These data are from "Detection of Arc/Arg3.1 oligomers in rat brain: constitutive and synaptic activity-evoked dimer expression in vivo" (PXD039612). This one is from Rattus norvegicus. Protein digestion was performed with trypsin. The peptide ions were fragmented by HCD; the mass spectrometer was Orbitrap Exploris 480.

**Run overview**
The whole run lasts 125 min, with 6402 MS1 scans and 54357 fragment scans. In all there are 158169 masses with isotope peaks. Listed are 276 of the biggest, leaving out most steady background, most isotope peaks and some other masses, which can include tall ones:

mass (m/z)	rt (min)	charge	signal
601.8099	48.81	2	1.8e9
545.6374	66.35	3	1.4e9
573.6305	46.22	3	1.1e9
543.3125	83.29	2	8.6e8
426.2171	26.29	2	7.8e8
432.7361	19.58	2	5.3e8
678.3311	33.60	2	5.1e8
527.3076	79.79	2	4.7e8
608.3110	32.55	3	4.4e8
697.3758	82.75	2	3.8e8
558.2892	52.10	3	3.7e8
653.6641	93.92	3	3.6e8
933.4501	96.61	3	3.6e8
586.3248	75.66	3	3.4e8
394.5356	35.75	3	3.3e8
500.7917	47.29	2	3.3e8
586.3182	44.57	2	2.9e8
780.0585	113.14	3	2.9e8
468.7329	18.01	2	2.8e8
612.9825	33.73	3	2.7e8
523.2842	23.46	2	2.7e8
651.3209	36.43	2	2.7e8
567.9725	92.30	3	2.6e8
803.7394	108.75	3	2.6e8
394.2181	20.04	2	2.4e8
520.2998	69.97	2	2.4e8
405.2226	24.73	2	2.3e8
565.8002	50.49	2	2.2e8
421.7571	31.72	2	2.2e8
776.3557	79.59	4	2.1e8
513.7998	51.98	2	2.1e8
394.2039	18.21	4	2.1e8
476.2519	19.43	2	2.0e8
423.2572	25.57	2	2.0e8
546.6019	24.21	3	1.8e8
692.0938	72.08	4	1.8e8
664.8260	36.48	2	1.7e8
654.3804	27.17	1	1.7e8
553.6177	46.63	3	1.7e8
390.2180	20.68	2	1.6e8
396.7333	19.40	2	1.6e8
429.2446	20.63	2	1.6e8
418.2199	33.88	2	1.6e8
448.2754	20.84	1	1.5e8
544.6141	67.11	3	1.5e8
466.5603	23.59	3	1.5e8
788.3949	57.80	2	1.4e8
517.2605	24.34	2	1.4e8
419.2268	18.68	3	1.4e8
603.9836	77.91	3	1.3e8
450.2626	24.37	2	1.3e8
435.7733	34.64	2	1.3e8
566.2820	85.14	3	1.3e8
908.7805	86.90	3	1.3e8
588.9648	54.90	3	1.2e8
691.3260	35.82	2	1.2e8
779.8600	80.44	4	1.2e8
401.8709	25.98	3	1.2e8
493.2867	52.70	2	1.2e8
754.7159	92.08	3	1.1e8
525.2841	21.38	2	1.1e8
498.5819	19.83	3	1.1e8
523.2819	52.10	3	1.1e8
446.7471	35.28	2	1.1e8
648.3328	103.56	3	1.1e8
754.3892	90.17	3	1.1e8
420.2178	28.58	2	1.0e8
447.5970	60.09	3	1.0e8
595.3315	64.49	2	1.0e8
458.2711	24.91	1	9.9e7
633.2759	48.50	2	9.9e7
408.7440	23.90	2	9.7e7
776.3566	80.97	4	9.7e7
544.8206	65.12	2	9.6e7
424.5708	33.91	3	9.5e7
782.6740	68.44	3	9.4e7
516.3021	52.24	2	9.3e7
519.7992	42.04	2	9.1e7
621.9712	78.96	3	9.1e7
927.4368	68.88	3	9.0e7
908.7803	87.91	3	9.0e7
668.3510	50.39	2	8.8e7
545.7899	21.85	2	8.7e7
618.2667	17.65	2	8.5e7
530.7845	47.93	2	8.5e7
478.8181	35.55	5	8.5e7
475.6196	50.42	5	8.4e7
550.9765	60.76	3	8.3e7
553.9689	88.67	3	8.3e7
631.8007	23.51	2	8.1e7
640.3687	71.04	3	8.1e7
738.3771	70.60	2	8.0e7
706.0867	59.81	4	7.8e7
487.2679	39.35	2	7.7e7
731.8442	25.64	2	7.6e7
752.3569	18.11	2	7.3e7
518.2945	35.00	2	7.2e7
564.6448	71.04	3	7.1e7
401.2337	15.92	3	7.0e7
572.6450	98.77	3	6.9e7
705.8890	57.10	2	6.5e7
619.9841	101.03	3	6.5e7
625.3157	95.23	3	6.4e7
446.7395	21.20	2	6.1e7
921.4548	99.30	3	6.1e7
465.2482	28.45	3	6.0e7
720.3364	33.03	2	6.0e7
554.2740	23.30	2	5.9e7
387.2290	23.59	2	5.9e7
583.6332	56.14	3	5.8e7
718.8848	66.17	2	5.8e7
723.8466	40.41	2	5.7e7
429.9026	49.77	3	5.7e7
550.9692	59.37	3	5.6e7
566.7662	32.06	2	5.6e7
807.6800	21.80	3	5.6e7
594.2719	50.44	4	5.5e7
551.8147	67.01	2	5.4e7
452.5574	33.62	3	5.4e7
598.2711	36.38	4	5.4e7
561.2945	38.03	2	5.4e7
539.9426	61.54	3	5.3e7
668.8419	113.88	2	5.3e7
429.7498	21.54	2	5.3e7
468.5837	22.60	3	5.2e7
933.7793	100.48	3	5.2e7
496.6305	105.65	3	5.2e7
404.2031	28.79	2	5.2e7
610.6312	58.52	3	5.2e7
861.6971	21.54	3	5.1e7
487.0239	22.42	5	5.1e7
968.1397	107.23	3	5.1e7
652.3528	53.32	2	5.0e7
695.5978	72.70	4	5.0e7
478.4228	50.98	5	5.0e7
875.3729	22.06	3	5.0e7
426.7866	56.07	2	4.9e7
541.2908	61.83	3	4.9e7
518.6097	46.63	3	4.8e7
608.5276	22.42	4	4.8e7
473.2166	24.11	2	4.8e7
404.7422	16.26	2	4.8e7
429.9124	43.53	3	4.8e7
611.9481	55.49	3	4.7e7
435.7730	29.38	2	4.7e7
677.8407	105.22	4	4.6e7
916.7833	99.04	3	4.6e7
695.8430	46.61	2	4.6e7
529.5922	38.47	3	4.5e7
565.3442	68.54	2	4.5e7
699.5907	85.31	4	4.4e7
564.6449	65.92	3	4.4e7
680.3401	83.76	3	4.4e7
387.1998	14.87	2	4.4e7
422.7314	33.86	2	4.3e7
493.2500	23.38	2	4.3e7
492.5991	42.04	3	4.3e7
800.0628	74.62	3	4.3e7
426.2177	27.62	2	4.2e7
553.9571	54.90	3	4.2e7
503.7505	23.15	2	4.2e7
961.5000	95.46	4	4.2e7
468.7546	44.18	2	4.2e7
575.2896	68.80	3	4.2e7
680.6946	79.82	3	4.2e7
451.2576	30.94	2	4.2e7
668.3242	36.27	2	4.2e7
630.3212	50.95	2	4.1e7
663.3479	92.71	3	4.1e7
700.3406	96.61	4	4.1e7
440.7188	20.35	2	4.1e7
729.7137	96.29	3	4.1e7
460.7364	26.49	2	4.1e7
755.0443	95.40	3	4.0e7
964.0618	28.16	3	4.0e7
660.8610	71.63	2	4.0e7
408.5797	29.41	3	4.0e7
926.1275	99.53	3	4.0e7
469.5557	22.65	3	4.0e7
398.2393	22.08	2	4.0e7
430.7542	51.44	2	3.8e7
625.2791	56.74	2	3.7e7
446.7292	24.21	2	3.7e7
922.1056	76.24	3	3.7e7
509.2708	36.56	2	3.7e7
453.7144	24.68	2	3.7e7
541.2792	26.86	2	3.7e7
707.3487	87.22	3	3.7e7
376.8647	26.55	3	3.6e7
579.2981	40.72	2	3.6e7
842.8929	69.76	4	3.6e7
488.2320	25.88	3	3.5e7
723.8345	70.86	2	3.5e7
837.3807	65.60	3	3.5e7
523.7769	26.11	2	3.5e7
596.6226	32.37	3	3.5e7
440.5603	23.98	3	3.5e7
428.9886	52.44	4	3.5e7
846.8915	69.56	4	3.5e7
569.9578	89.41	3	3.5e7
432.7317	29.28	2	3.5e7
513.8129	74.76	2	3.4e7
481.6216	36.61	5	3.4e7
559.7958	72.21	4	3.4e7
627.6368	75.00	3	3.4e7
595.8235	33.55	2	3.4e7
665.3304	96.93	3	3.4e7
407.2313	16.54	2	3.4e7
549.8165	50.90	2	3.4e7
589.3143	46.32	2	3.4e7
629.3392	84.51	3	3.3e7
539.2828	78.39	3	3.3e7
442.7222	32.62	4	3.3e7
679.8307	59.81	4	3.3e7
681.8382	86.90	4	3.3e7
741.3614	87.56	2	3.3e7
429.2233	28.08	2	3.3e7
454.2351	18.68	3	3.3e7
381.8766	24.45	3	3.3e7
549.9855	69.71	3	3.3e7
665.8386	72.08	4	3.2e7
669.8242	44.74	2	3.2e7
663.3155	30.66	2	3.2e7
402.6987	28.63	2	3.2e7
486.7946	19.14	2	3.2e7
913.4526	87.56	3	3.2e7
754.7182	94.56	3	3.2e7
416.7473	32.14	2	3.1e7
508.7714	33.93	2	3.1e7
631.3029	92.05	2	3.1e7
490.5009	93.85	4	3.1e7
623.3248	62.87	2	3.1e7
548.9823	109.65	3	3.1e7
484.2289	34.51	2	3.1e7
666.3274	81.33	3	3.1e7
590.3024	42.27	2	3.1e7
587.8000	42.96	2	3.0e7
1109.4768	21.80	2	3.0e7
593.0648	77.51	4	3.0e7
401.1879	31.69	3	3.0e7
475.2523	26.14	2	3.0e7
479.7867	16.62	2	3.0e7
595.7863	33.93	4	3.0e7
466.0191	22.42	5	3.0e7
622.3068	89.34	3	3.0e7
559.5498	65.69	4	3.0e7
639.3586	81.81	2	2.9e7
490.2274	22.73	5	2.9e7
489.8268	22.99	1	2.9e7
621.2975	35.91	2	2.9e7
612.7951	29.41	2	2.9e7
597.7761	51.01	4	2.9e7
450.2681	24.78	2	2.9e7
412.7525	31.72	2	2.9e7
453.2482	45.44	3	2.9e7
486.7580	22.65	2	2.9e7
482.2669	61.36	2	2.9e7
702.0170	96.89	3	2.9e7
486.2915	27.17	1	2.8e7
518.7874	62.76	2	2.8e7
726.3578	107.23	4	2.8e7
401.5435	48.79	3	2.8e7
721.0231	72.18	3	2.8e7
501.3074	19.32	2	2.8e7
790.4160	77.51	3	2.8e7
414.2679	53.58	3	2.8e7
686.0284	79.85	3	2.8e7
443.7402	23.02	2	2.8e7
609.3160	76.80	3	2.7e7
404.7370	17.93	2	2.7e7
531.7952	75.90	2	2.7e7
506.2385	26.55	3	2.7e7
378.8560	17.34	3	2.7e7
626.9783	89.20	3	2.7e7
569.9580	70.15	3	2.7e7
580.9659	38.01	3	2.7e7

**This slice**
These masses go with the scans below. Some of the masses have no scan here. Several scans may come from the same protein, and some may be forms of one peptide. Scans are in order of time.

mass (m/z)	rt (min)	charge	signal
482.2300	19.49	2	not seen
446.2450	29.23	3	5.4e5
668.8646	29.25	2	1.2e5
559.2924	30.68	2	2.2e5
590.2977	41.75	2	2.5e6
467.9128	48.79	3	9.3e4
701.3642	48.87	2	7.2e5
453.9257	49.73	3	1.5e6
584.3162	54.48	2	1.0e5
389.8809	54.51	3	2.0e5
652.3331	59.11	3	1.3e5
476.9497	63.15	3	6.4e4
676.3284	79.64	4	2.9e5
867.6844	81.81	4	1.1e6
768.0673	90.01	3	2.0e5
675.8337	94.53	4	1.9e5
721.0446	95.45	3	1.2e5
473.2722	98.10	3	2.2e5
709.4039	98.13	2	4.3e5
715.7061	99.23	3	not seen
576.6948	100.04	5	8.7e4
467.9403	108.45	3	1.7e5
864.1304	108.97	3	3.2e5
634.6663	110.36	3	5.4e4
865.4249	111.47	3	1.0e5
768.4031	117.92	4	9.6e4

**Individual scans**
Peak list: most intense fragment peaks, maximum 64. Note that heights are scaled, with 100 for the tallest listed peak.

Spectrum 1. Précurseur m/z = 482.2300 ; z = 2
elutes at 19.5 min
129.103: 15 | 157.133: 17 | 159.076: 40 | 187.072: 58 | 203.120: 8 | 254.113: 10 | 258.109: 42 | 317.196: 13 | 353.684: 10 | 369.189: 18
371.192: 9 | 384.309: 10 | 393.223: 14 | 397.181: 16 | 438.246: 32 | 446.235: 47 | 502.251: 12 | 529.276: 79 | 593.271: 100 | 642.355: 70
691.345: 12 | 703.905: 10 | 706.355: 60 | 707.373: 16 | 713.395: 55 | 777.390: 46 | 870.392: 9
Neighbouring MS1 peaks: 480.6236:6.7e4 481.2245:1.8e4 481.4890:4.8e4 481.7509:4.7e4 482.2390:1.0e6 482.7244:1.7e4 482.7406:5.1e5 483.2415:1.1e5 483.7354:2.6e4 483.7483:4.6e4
Top candidate: DAALM(+15.99)EAAR
P(correct): 0.99
Alternatives: none in contention
Peak assignments: 317.196 y3, 446.235 y4, 593.271 y5, 706.355 y6, 353.684 y6^2, 777.390 y7, 187.072 b2, 258.109 b3, 371.192 b4, 529.276 y5-CH4SO, 642.355 y6-CH4SO, 713.395 y7-CH4SO, 159.076 a2

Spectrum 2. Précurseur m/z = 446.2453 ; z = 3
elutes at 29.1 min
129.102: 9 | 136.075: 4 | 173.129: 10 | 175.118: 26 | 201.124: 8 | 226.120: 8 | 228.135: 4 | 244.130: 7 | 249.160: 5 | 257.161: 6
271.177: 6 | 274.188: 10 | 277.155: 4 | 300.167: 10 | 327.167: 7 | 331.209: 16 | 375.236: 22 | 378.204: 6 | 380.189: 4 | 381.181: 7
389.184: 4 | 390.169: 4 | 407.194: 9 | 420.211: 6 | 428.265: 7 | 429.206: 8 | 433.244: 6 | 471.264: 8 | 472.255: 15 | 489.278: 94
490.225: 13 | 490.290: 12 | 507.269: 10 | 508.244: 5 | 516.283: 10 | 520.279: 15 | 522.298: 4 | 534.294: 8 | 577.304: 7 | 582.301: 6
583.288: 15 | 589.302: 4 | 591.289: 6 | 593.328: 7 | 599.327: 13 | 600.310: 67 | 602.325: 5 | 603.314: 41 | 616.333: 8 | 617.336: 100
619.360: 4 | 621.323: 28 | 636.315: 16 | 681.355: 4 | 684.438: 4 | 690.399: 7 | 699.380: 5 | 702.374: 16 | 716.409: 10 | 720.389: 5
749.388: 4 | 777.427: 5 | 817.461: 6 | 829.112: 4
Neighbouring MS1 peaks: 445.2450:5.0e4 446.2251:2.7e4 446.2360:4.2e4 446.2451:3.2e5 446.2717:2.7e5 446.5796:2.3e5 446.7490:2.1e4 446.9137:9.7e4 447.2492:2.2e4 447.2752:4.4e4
Top candidate: DKYLTVQNTVR
P(correct): 0.99
Alternatives: none in contention
Peak assignments: 175.118 y1, 274.188 y2, 375.236 y3, 489.278 y4, 617.336 y5, 716.409 y6, 817.461 y7, 244.130 b2, 407.194 b3, 520.279 b4, 621.323 b5, 720.389 b6, 257.161 y2-NH3, 471.264 y4-H2O, 472.255 y4-NH3, 599.327 y5-H2O, 600.310 y5-NH3, 300.167 y5-H2O^2, 699.380 y6-NH3, 226.120 b2-H2O, 389.184 b3-H2O, 390.169 b3-NH3, 603.314 b5-H2O, 702.374 b6-H2O, 593.328 a5, 173.129 TV-CO internal, 201.124 TV internal, 228.135 VQ internal, 249.160 YL-CO internal, 277.155 YL internal, 378.204 YLT internal, 136.075 imm(Y)

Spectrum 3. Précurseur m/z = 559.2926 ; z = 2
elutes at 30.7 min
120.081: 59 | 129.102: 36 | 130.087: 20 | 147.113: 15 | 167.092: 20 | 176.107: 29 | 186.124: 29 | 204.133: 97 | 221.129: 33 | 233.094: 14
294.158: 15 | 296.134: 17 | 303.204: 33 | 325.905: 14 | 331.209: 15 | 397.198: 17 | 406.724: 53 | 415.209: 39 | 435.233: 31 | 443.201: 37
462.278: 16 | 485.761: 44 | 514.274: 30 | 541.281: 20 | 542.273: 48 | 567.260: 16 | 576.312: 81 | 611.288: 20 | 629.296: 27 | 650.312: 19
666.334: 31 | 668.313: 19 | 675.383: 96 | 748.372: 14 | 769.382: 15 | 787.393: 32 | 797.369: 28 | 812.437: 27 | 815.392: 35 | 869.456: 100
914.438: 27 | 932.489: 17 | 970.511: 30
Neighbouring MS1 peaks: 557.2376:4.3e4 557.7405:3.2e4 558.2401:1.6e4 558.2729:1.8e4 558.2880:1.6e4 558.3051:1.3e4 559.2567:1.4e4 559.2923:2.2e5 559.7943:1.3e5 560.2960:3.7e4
Top candidate: FTGHVSWVGK
P(correct): 0.99
Alternatives: none in contention
Peak assignments: 147.113 y1, 204.133 y2, 303.204 y3, 576.312 y5, 675.383 y6, 812.437 y7, 406.724 y7^2, 869.456 y8, 435.233 y8^2, 970.511 y9, 485.761 y9^2, 443.201 b4, 542.273 b5, 629.296 b6, 815.392 b7, 914.438 b8, 129.102 y1-H2O, 130.087 y1-NH3, 186.124 y2-H2O, 611.288 b6-H2O, 797.369 b7-H2O, 221.129 a2, 415.209 a4, 514.274 a5, 294.158 GHV internal, 296.134 TGH internal, 120.081 imm(F)

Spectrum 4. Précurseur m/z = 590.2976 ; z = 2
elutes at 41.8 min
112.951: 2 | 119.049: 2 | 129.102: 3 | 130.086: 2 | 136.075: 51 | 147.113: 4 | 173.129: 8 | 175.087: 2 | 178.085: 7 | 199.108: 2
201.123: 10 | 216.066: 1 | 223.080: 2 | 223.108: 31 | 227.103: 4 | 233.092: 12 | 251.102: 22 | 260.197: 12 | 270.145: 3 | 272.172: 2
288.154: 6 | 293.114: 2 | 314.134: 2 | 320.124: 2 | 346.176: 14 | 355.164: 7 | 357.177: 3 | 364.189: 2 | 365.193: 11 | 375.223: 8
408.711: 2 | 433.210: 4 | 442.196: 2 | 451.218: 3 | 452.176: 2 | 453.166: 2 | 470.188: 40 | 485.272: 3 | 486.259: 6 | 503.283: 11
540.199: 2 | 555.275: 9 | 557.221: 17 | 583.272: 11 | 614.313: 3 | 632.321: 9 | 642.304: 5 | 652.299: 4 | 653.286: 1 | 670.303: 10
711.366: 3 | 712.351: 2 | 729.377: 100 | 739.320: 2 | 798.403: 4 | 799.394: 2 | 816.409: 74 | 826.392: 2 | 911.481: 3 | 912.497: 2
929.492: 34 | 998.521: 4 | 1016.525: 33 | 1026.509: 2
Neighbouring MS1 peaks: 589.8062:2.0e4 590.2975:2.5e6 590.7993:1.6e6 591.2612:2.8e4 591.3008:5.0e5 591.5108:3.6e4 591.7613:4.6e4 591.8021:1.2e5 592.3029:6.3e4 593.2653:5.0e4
Top candidate: YSLSPEQDIK
P(correct): 0.99
Alternatives: none in contention
Peak assignments: 147.113 y1, 260.197 y2, 375.223 y3, 503.283 y4, 632.321 y5, 729.377 y6, 365.193 y6^2, 816.409 y7, 408.711 y7^2, 929.492 y8, 1016.525 y9, 251.102 b2, 364.189 b3, 451.218 b4, 129.102 y1-H2O, 130.086 y1-NH3, 485.272 y4-H2O, 486.259 y4-NH3, 614.313 y5-H2O, 711.366 y6-H2O, 712.351 y6-NH3, 798.403 y7-H2O, 911.481 y8-H2O, 998.521 y9-H2O, 233.092 b2-H2O, 346.176 b3-H2O, 433.210 b4-H2O, 223.108 a2, 173.129 SL-CO internal, 199.108 PE-CO internal, 201.123 SL internal, 227.103 PE internal, 270.145 SLS-H2O internal, 288.154 SLS internal, 314.134 SPE internal, 357.177 QDI internal, 442.196 SPEQ internal, 470.188 PEQD internal, 583.272 PEQDI internal, 136.075 imm(Y)

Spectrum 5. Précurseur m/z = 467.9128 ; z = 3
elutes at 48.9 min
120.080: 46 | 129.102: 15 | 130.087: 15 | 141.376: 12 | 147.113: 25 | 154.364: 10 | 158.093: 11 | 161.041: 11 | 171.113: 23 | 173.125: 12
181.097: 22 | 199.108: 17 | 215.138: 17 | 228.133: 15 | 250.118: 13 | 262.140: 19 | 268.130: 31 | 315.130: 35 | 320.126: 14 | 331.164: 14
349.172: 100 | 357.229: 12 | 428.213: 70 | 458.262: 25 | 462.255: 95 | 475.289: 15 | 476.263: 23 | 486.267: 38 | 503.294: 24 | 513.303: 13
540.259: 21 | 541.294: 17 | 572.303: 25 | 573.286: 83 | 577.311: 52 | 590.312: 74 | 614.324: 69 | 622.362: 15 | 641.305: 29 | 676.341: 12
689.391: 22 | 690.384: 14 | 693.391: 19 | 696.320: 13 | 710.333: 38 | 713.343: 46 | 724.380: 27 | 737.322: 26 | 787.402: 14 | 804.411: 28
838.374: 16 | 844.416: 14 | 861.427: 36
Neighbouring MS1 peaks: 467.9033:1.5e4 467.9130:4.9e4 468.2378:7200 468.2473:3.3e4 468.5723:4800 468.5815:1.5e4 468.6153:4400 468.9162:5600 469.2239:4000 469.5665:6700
Top candidate: IAENLGDVQISDK
P(correct): 0.99
Alternatives: none in contention
Peak assignments: 147.113 y1, 262.140 y2, 349.172 y3, 462.255 y4, 590.312 y5, 689.391 y6, 804.411 y7, 861.427 y8, 428.213 b4, 541.294 b5, 713.343 b7, 129.102 y1-H2O, 130.087 y1-NH3, 331.164 y3-H2O, 572.303 y5-H2O, 573.286 y5-NH3, 844.416 y8-NH3, 696.320 b7-NH3, 513.303 a5, 171.113 LG internal, 228.133 NL internal, 315.130 AEN internal

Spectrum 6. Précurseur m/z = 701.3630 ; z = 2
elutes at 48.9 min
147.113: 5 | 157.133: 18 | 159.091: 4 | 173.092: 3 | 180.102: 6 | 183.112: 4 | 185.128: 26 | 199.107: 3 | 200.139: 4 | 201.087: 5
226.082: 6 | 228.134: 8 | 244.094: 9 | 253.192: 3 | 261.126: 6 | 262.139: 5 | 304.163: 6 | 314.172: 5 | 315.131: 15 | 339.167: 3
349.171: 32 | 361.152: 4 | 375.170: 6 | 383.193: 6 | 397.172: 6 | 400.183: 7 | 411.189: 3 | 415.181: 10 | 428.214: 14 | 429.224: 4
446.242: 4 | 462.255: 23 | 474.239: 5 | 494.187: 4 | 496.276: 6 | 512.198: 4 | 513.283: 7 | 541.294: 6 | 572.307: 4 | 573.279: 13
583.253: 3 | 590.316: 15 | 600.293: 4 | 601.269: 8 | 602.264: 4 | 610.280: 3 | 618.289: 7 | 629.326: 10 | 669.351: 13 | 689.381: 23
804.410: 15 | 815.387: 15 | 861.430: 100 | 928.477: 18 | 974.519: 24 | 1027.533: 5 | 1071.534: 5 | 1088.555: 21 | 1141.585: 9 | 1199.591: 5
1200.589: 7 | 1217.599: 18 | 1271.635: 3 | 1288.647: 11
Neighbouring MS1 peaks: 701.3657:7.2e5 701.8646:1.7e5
The same neutral mass as scan 5, at another charge and at about the same time. Shared peaks include that scan's y1, y2, y3, y4, y5, y6, y7 and y8.
Top candidate: IAENLGDVQISDK
P(correct): 0.99
Alternatives: none in contention
Peak assignments: 147.113 y1, 262.139 y2, 349.171 y3, 462.255 y4, 590.316 y5, 689.381 y6, 804.410 y7, 861.430 y8, 974.519 y9, 1088.555 y10, 1217.599 y11, 1288.647 y12, 185.128 b2, 314.172 b3, 428.214 b4, 541.294 b5, 572.307 y5-H2O, 1071.534 y10-NH3, 1199.591 y11-H2O, 600.293 y11-H2O^2, 411.189 b4-NH3, 157.133 a2, 173.092 AE-CO internal, 200.139 NL-CO internal, 201.087 AE internal, 226.082 EN-H2O internal, 228.134 NL internal, 244.094 EN internal, 315.131 AEN internal, 400.183 NLGD internal, 1200.589 y11-H2O M+1
Likely co-fragmented peptide: IM(+15.99)NVIGEPIDER/2 at m/z 701.35, with 261.126 b2, 304.163 y2, 375.170 b3, 474.239 b4, 629.326 y5, 815.387 y7, 928.477 y8, 1141.585 y10

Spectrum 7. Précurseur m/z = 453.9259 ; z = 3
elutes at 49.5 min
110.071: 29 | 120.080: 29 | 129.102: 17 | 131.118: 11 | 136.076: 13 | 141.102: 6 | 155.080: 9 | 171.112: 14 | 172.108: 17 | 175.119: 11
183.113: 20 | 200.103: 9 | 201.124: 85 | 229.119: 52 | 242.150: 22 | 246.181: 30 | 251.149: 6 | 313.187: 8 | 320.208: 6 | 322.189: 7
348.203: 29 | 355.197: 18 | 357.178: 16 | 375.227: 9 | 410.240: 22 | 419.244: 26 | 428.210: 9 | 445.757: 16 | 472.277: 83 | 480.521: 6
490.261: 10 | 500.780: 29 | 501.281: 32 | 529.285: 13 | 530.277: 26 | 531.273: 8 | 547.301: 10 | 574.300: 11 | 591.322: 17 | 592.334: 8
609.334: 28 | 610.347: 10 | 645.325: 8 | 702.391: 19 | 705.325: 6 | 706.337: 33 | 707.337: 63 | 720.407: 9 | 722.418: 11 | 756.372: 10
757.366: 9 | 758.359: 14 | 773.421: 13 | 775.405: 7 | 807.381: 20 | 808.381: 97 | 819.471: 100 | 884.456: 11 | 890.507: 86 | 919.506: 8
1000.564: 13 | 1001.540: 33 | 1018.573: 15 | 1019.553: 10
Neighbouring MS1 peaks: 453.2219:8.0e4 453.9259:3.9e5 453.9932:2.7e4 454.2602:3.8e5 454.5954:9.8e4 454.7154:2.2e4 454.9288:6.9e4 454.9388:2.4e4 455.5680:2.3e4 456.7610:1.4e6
Top candidate: LDIQAPLHPEKV
P(correct): 0.99
Alternatives: none in contention
Peak assignments: 246.181 y2, 375.227 y3, 472.277 y4, 609.334 y5, 722.418 y6, 819.471 y7, 410.240 y7^2, 890.507 y8, 445.757 y8^2, 1018.573 y9, 229.119 b2, 591.322 y5-H2O, 1000.564 y9-H2O, 1001.540 y9-NH3, 500.780 y9-H2O^2, 501.281 y9-NH3^2, 201.124 a2, 172.108 QA-CO internal, 200.103 QA internal, 242.150 IQ internal, 251.149 LH internal, 313.187 IQA internal, 348.203 PLH internal, 355.197 PEK internal, 357.178 DIQ internal, 574.300 PLHPE internal, 702.391 PLHPEK internal, 110.071 imm(H)

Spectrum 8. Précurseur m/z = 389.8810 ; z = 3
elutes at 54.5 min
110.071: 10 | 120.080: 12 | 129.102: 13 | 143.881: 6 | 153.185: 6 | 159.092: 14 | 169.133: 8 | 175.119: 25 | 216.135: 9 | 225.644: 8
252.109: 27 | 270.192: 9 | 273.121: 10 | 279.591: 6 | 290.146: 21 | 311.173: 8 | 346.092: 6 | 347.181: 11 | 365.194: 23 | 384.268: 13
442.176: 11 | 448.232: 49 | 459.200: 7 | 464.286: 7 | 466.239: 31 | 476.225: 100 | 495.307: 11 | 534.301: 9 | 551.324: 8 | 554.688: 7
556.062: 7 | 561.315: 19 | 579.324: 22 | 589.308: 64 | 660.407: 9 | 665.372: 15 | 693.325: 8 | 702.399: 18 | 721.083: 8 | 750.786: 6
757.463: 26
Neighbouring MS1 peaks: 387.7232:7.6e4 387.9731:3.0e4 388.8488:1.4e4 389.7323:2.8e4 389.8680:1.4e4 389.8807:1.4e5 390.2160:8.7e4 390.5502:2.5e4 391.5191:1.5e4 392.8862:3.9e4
Top candidate: HNITLLWDR
P(correct): 0.99
Alternatives: none in contention
Peak assignments: 175.119 y1, 290.146 y2, 476.225 y3, 589.308 y4, 702.399 y5, 252.109 b2, 365.194 b3, 466.239 b4, 579.324 b5, 273.121 y2-NH3, 459.200 y3-NH3, 347.181 b3-H2O, 448.232 b4-H2O, 561.315 b5-H2O, 110.071 imm(H), 159.092 imm(W)

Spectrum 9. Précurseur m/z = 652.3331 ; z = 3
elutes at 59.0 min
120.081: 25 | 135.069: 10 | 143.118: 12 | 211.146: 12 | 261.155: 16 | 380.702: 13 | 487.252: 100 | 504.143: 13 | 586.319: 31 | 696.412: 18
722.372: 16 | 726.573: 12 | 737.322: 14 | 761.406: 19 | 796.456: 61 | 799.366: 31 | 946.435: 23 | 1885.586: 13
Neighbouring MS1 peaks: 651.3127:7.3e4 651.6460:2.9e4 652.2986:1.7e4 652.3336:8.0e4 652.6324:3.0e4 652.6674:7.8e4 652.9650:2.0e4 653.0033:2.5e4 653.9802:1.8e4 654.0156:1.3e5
Top candidate: DSENKGPAFVNPLVPENK
P(correct): 0.90
Alternatives: none in contention
Peak assignments: 261.155 y2, 487.252 y4, 586.319 y5, 796.456 y7, 799.366 b8, 946.435 b9, 211.146 PL internal, 120.081 imm(F)

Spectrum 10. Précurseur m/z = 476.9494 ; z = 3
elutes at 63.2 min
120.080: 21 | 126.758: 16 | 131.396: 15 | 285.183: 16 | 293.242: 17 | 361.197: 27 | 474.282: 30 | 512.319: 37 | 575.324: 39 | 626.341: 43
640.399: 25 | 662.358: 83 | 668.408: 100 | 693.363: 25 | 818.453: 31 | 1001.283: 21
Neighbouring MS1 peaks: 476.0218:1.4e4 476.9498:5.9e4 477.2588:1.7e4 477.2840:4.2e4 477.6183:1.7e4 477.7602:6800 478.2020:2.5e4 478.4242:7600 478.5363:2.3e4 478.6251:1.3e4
Top candidate: LREIVGVSTIWR
P(correct): 0.99
Alternatives: none in contention
Peak assignments: 361.197 y2, 474.282 y3, 575.324 y4, 662.358 y5, 818.453 y7, 512.319 b4, 668.408 b6

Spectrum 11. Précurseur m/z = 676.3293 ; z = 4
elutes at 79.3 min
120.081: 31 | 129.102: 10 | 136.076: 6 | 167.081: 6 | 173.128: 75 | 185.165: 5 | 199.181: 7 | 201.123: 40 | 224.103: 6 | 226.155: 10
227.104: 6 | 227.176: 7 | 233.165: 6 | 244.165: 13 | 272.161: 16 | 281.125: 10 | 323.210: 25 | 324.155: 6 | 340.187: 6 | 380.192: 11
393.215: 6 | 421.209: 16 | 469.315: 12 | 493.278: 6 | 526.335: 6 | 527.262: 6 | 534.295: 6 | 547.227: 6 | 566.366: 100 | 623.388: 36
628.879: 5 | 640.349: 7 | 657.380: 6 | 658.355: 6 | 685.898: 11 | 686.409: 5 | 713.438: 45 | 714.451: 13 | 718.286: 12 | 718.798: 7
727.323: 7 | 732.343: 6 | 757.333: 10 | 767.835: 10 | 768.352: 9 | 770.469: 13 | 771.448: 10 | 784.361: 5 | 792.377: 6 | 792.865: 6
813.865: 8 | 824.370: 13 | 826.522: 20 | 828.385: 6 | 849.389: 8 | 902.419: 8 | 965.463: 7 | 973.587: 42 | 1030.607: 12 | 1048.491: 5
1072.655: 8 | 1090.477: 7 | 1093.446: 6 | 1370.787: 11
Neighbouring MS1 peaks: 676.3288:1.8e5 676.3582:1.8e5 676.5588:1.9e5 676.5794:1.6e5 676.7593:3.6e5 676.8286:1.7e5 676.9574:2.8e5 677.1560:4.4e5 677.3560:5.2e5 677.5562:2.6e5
Top candidate: ILEDLDSLGVLVC(+57.02)YM(+15.99)HNQNHSTK
P(correct): 0.90
Alternatives: none in contention
Peak assignments: 828.385 y7, 965.463 y8, 718.286 y11^2, 767.835 y12^2, 824.370 y13^2, 902.419 y15^2, 227.176 b2, 129.102 y1-H2O, 1048.491 y9-CH4SO, 792.377 y13-CH4SO^2, 199.181 a2, 136.076 imm(Y)

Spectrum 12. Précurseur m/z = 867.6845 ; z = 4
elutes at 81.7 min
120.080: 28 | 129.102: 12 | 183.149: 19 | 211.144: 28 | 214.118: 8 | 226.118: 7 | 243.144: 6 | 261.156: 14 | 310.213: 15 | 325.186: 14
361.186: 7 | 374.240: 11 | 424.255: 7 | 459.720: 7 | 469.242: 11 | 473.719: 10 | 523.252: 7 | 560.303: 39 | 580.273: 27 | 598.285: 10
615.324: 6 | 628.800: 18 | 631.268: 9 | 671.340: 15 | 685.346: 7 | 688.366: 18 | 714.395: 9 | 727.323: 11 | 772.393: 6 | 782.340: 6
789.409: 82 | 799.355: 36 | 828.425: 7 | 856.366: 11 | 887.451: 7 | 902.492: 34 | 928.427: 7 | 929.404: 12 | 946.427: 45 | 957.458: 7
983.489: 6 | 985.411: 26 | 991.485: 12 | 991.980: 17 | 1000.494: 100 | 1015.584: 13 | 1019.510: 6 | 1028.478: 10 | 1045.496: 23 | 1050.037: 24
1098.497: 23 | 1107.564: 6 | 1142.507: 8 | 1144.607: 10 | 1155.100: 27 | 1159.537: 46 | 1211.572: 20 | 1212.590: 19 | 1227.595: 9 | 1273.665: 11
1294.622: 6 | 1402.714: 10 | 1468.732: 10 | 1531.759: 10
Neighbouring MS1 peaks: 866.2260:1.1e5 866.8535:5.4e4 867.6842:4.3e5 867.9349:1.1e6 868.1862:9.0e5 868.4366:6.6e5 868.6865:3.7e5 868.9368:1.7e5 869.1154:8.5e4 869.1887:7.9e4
Relative to scan 9, the neutral mass is about 1512.73 Da heavier. Shared peaks include scan 9's b8, b9 and y2.
Top candidate: DSENKGPAFVNPLVPENKEEEELITQGELNK
P(correct): 0.99
Alternatives: none in contention
Peak assignments: 261.156 y2, 374.240 y3, 560.303 y5, 688.366 y6, 789.409 y7, 902.492 y8, 1015.584 y9, 1144.607 y10, 1273.665 y11, 1402.714 y12, 1531.759 y13, 887.451 y15^2, 1000.494 y17^2, 1050.037 y18^2, 1155.100 y20^2, 631.268 b6, 799.355 b8, 946.427 b9, 473.719 b9^2, 1045.496 b10, 523.252 b10^2, 1159.537 b11, 580.273 b11^2, 628.800 b12^2, 685.346 b13^2, 1468.732 b14, 129.102 y1-H2O, 243.144 y4-H2O^2, 671.340 y6-NH3, 772.393 y7-NH3, 991.485 y17-H2O^2, 991.980 y17-NH3^2, 782.340 b8-NH3, 928.427 b9-H2O, 929.404 b9-NH3, 1028.478 b10-NH3, 1142.507 b11-NH3, 183.149 PL-CO internal, 211.144 PL internal, 214.118 VN internal, 226.118 GPA internal, 310.213 PLV internal, 325.186 NPL internal, 361.186 FVN internal, 424.255 VNPL internal, 469.242 PENK internal, 598.285 PENKE internal, 727.323 PENKEE internal, 120.080 imm(F)

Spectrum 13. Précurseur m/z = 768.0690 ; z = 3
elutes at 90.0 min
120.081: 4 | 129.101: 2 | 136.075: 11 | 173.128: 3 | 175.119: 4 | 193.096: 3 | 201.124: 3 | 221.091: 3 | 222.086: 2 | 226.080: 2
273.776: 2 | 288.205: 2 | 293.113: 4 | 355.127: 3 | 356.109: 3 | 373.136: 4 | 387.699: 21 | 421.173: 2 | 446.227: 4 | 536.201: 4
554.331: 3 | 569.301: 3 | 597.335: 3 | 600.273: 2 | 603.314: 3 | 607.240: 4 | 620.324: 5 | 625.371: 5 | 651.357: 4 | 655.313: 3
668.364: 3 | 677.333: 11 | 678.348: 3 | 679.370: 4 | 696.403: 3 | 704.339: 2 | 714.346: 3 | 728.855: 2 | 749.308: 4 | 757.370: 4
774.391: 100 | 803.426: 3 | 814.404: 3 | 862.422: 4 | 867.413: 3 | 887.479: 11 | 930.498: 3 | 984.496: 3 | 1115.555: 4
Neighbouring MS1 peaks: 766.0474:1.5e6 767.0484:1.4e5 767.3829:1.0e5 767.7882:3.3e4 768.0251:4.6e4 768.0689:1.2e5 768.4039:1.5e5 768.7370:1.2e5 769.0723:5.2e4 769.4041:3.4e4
Top candidate: VVNQLAAAYEQDLLPGGC(+71.04)TLR
P(correct): 0.70
Alternatives: none in contention
Peak assignments: 175.119 y1, 288.205 y2, 620.324 y5, 677.333 y6, 774.391 y7, 387.699 y7^2, 887.479 y8, 554.331 b5, 625.371 b6, 696.403 b7, 930.498 b9, 757.370 y7-NH3, 678.348 y12-NH3^2, 679.370 b7-NH3, 293.113 YE internal, 355.127 EQD-H2O internal, 373.136 EQD internal, 421.173 YEQ internal, 536.201 YEQD internal, 136.075 imm(Y)

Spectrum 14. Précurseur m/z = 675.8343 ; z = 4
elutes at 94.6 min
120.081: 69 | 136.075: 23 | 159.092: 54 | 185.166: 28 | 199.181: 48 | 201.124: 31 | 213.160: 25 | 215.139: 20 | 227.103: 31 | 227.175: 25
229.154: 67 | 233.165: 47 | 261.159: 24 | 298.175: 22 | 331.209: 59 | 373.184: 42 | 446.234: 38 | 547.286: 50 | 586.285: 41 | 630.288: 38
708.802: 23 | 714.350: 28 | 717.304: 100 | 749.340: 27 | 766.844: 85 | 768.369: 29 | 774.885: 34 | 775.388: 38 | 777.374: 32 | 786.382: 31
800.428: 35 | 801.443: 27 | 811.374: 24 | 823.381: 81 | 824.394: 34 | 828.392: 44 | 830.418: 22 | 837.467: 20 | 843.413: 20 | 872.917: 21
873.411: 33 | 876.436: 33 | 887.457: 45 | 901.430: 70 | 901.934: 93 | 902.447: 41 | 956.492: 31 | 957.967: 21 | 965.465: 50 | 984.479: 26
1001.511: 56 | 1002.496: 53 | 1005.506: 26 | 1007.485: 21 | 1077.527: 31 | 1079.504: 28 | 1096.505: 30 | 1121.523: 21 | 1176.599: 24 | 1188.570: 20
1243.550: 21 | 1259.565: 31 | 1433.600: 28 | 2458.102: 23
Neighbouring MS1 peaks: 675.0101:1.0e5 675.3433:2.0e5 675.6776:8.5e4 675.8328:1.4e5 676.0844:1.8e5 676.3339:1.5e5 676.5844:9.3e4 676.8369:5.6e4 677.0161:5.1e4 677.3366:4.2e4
Against scan 11, this peptide measures about 1.98 Da lighter. Shared peaks include that scan's b2, y7 and y8. Moved by the same mass, divided by the ion's charge: scan 11's y11^2 to 717.304, y12^2 to 766.844, y13^2 to 823.381, y15^2 to 901.430.
Top candidate: ILEDLDSLGVLVC(+71.04)YMHNQNHSTK
P(correct): 0.90
Alternatives: none in contention
Peak assignments: 586.285 y5, 714.350 y6, 828.392 y7, 965.465 y8, 1096.505 y9, 1259.565 y10, 630.288 y10^2, 1433.600 y11, 717.304 y11^2, 766.844 y12^2, 823.381 y13^2, 872.917 y14^2, 901.430 y15^2, 957.967 y16^2, 227.175 b2, 786.382 b7, 956.492 b9, 159.092 y3-H2O^2, 811.374 y7-NH3, 708.802 y11-NH3^2, 768.369 b7-H2O, 199.181 a2, 136.075 imm(Y), 873.411 y14^2 M+1, 901.934 y15^2 M+1

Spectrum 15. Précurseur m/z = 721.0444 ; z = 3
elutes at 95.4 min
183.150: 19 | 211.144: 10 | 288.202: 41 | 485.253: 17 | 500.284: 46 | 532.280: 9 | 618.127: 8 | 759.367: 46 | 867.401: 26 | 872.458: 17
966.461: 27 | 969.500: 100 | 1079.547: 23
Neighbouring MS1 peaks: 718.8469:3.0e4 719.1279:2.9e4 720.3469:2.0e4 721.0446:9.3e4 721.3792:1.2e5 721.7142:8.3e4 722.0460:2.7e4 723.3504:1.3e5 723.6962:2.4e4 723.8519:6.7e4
Top candidate: MKDSYIEVLLPLGSDPDLR
P(correct): 0.90
Alternatives: none in contention
Peak assignments: 288.202 y2, 500.284 y4, 759.367 y7, 872.458 y8, 969.500 y9, 485.253 y9^2, 867.401 b7, 966.461 b8, 1079.547 b9, 183.150 LP-CO internal, 211.144 LP internal

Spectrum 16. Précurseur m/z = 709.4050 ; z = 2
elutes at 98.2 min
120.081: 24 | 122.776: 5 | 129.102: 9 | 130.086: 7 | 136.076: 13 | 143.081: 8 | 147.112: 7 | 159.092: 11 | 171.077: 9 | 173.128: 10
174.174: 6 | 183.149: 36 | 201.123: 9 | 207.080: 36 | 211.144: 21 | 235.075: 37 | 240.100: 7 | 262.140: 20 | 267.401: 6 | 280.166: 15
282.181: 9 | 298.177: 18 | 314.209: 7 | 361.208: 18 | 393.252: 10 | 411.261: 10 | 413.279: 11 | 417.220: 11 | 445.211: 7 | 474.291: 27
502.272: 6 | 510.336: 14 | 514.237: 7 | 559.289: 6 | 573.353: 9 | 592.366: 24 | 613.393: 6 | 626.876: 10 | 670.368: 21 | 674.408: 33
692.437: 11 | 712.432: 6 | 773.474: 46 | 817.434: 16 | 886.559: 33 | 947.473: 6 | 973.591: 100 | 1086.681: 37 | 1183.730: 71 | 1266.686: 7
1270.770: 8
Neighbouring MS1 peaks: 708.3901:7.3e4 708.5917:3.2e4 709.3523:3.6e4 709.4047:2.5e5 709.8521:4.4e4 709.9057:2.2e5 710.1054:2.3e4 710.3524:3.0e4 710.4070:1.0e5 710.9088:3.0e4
Top candidate: M(+15.99)SPLSIVTVLVDK
P(correct): 0.99
Alternatives: none in contention
Peak assignments: 147.112 y1, 262.140 y2, 361.208 y3, 474.291 y4, 674.408 y6, 773.474 y7, 886.559 y8, 973.591 y9, 1086.681 y10, 1183.730 y11, 592.366 y11^2, 1270.770 y12, 235.075 b2, 445.211 b4, 129.102 y1-H2O, 130.086 y1-NH3, 626.876 y12-H2O^2, 171.077 b2-CH4SO, 514.237 b5-H2O, 207.080 a2, 173.128 LS-CO internal, 183.149 PL-CO internal, 201.123 LS internal, 211.144 PL internal, 280.166 SPL-H2O internal, 298.177 SPL internal, 314.209 LSI internal, 411.261 PLSI internal

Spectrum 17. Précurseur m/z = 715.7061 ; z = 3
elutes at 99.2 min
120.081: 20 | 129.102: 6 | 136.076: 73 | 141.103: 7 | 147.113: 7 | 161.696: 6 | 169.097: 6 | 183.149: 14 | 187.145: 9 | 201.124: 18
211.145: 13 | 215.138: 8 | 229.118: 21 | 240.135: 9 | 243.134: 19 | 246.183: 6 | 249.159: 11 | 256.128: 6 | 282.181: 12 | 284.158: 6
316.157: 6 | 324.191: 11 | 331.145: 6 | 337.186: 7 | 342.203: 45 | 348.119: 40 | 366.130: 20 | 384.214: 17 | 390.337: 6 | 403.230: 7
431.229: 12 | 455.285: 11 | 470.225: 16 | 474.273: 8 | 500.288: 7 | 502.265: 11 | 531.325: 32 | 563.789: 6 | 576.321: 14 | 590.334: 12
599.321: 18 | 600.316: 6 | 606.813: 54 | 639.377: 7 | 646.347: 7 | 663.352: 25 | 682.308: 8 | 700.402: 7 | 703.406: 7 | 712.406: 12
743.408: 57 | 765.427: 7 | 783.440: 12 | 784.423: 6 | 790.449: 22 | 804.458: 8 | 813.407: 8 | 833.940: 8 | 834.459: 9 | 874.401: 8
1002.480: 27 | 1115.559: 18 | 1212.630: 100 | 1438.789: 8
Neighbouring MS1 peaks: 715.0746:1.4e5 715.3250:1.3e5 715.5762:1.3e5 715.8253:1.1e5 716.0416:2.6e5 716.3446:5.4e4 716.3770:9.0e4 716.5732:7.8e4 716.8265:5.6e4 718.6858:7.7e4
Top candidate: DSYIEVLLPLGSDPDLRDK
P(correct): 0.99
Alternatives: none in contention
Peak assignments: 147.113 y1, 531.325 y4, 646.347 y5, 743.408 y6, 1002.480 y9, 1115.559 y10, 1212.630 y11, 606.813 y11^2, 663.352 y12^2, 1438.789 y13, 833.940 y15^2, 366.130 b3, 129.102 y1-H2O, 348.119 b3-H2O, 183.149 LP-CO internal, 201.124 EV-CO internal, 211.145 LP internal, 215.138 IE-CO internal, 229.118 EV internal, 243.134 IE internal, 324.191 IEV-H2O internal, 342.203 IEV internal, 455.285 IEVL internal, 470.225 PLGSD internal, 136.076 imm(Y)

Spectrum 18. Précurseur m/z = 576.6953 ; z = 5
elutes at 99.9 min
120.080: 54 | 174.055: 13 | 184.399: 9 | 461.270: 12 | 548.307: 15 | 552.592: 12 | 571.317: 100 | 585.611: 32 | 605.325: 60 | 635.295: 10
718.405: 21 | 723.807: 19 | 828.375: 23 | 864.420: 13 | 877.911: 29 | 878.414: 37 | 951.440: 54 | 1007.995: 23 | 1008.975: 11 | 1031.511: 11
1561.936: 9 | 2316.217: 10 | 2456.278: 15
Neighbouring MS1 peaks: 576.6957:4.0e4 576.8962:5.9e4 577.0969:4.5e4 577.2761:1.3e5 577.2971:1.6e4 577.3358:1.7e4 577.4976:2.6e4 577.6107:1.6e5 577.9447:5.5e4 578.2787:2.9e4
Top candidate: RKEN(+0.98)GWYDEEHPLVFLFLGSSGIGK
P(correct): 0.75
Alternatives: none in contention
Peak assignments: 461.270 y5, 548.307 y6, 605.325 y7, 718.405 y8, 828.375 b13^2, 552.592 b13^3, 877.911 b14^2, 585.611 b14^3, 951.440 b15^2, 1007.995 b16^2, 120.080 imm(F), 878.414 b14^2 M+1

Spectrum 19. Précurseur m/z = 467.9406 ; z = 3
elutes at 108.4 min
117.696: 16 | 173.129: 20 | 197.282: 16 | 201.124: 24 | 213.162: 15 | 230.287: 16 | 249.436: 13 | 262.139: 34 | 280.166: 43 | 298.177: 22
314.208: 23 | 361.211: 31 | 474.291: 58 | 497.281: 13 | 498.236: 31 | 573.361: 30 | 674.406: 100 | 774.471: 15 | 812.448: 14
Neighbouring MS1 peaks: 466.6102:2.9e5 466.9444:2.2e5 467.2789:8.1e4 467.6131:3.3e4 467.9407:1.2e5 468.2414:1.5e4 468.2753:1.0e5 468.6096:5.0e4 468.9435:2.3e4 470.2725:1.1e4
Relative to scan 16, the neutral mass is about 16.00 Da lighter. Recurring here: that scan's y2, y3, y4 and y6.
Top candidate: MSPLSIVTVLVDK
P(correct): 0.90
Alternatives: none in contention
Peak assignments: 262.139 y2, 361.211 y3, 474.291 y4, 573.361 y5, 674.406 y6, 498.236 b5-H2O, 173.129 LS-CO internal, 201.124 LS internal, 280.166 SPL-H2O internal, 298.177 SPL internal, 314.208 LSI internal

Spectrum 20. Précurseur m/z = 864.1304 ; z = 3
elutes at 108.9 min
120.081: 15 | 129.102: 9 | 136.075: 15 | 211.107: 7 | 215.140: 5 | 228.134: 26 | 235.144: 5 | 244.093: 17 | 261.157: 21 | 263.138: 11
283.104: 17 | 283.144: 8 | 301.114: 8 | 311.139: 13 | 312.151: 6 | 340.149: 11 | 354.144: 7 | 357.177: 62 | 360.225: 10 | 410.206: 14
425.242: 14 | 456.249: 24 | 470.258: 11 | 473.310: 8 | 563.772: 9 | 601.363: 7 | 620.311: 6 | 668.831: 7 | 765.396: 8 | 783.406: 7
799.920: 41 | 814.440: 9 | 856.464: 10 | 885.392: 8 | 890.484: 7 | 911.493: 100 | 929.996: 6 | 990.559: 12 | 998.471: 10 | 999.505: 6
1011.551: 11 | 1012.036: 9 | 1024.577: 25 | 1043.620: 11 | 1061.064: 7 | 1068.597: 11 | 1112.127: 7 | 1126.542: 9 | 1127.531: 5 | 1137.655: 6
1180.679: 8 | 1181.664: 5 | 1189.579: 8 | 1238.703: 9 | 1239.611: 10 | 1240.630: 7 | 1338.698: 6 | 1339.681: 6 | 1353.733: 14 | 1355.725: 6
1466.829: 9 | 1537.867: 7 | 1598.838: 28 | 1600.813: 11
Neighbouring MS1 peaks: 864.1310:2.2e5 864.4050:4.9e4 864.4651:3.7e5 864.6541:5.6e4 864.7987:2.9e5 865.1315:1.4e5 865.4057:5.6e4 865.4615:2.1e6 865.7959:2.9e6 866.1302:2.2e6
Top candidate: INEIVYFLPFC(+71.04)HSELIQLVNK
P(correct): 0.70
Alternatives: none in contention
Peak assignments: 261.157 y2, 360.225 y3, 473.310 y4, 601.363 y5, 1043.620 y9, 1180.679 y10, 1598.838 y13, 799.920 y13^2, 856.464 y14^2, 929.996 y15^2, 1061.064 y17^2, 228.134 b2, 357.177 b3, 470.258 b4, 129.102 y1-H2O, 211.107 b2-NH3, 340.149 b3-NH3, 765.396 b12-H2O^2, 354.144 HSE internal, 410.206 VYF internal, 456.249 NEIV internal, 120.081 imm(F), 136.075 imm(Y)

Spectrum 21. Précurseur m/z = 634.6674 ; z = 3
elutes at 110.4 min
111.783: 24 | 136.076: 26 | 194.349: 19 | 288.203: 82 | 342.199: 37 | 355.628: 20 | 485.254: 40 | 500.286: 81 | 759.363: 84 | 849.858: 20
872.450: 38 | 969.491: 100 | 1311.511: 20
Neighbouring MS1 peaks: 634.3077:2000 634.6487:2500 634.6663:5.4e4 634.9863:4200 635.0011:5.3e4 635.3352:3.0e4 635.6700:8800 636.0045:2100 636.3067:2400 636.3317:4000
Against scan 17, this peptide measures about 243.12 Da lighter. Shifted by that mass, divided by the ion's charge: that scan's y4 to 288.203 (y2 here), y6 to 500.286 (y4 here), y9 to 759.363 (y7 here), y10 to 872.450 (y8 here), y11^2 to 485.254 (y9^2 here).
Top candidate: DSYIEVLLPLGSDPDLR
P(correct): 0.90
Alternatives: none in contention
Peak assignments: 288.203 y2, 500.286 y4, 759.363 y7, 872.450 y8, 969.491 y9, 485.254 y9^2, 136.076 imm(Y)

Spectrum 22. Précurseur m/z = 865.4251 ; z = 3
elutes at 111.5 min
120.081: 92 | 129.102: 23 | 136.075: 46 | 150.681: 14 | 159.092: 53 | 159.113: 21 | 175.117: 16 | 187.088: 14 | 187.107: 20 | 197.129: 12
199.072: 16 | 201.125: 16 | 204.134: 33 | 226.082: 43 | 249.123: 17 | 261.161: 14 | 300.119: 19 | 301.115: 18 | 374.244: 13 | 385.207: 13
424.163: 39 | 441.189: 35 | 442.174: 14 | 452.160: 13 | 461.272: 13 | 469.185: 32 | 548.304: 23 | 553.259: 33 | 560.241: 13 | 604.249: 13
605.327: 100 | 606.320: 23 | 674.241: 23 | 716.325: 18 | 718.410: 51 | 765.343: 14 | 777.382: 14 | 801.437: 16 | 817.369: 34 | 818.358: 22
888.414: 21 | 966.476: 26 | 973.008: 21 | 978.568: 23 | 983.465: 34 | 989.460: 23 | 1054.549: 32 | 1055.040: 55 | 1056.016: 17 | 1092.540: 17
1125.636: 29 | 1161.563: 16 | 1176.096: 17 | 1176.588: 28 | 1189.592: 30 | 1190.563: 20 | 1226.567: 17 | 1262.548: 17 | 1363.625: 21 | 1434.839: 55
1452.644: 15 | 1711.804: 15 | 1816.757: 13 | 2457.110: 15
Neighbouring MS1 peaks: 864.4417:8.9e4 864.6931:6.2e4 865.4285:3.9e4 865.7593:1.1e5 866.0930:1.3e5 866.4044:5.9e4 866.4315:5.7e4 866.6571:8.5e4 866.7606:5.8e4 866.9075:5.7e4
Top candidate: ENGWYDEEHPLVFLFLGSSGIGK
P(correct): 0.99
Alternatives: none in contention
Peak assignments: 204.134 y2, 159.113 y3^2, 374.244 y4, 461.272 y5, 548.304 y6, 605.327 y7, 718.410 y8, 978.568 y10, 1125.636 y11, 1434.839 y14, 973.008 y18^2, 1054.549 y19^2, 1176.096 y21^2, 301.115 b3, 129.102 y1-H2O, 187.107 y2-NH3, 226.082 b2-H2O, 469.185 b4-H2O, 261.161 FL internal, 120.081 imm(F), 136.075 imm(Y), 159.092 imm(W), 1176.588 y21^2 M+1

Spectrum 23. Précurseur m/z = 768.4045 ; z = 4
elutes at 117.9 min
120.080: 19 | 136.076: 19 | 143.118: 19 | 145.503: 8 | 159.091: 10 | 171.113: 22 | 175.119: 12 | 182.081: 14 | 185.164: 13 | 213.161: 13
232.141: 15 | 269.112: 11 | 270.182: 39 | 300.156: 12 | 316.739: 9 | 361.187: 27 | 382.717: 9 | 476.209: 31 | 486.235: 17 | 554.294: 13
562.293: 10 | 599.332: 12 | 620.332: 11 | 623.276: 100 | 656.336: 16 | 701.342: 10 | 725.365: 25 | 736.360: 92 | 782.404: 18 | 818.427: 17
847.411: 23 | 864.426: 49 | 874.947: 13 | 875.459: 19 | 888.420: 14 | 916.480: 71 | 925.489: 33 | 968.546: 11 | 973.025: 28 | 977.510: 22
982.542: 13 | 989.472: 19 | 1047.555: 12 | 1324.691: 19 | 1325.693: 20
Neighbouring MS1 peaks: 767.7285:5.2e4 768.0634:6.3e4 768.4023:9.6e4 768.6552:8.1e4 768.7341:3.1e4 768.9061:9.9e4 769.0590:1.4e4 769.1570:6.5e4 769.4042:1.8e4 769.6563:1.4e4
Top candidate: AVVLFDEVDKAHPDVLTIMLQLFDEGR
P(correct): 0.99
Alternatives: none in contention
Peak assignments: 175.119 y1, 232.141 y2, 361.187 y3, 476.209 y4, 623.276 y5, 736.360 y6, 864.426 y7, 977.510 y8, 171.113 b2, 270.182 b3, 1324.691 b12, 818.427 b15^2, 874.947 b16^2, 925.489 b17^2, 1047.555 b19^2, 847.411 y7-NH3, 916.480 b17-H2O^2, 973.025 b18-H2O^2, 143.118 a2, 185.164 VL-CO internal, 213.161 VL internal, 120.080 imm(F), 1325.693 b12 M+1

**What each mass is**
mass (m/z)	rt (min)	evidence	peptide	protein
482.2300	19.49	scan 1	DAALM(+15.99)EAAR	Clpb
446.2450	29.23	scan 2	DKYLTVQNTVR	Acot9
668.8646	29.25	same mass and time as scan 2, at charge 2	DKYLTVQNTVR	Acot9
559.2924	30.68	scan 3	FTGHVSWVGK	Acot9
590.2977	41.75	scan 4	YSLSPEQDIK	Acot9
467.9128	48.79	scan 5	IAENLGDVQISDK	Clpb
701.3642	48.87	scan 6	IAENLGDVQISDK	Clpb
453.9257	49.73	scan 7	LDIQAPLHPEKV	Clpb
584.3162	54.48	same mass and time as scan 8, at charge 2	HNITLLWDR	Clpb
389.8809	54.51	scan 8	HNITLLWDR	Clpb
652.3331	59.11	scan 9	DSENKGPAFVNPLVPENK	Acot9
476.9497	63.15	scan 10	LREIVGVSTIWR	Acot9
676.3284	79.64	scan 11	ILEDLDSLGVLVC(+57.02)YM(+15.99)HNQNHSTK	Acot9
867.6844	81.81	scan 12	DSENKGPAFVNPLVPENKEEEELITQGELNK	Acot9
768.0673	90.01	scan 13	VVNQLAAAYEQDLLPGGC(+71.04)TLR (uncertain)	Clpb, if the peptide is right
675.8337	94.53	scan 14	ILEDLDSLGVLVC(+71.04)YMHNQNHSTK	Acot9
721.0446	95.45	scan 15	MKDSYIEVLLPLGSDPDLR	Acot9
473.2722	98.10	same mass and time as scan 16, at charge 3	M(+15.99)SPLSIVTVLVDK	Acot9
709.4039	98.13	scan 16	M(+15.99)SPLSIVTVLVDK	Acot9
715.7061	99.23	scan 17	DSYIEVLLPLGSDPDLRDK	Acot9
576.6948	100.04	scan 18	RKEN(+0.98)GWYDEEHPLVFLFLGSSGIGK (uncertain)	Clpb, if the peptide is right
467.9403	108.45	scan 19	MSPLSIVTVLVDK	Acot9
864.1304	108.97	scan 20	INEIVYFLPFC(+71.04)HSELIQLVNK (uncertain)	Clpb, if the peptide is right
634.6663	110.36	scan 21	DSYIEVLLPLGSDPDLR	Acot9
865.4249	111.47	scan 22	ENGWYDEEHPLVFLFLGSSGIGK	Clpb
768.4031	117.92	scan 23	AVVLFDEVDKAHPDVLTIMLQLFDEGR	Clpb

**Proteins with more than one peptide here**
- Scans 1, 5, 6, 7, 8, 22 and 23: 6 peptides of Mitochondrial disaggregase (Clpb, Q9WTT2). These scans cover residues 135-143, 335-357, 419-445, 491-503, 565-573 and 662-673 of its 677 residues. Scans 13, 18 and 20 may belong here too.
- Scans 2, 3, 4, 9, 10, 11, 12, 14, 15, 16, 17, 19 and 21: 11 peptides of Acyl-CoA thioesterase 9 (Acot9, F7ETS0). These scans cover residues 43-54, 82-111, 115-150, 156-175 and 213-243 of its 445 residues.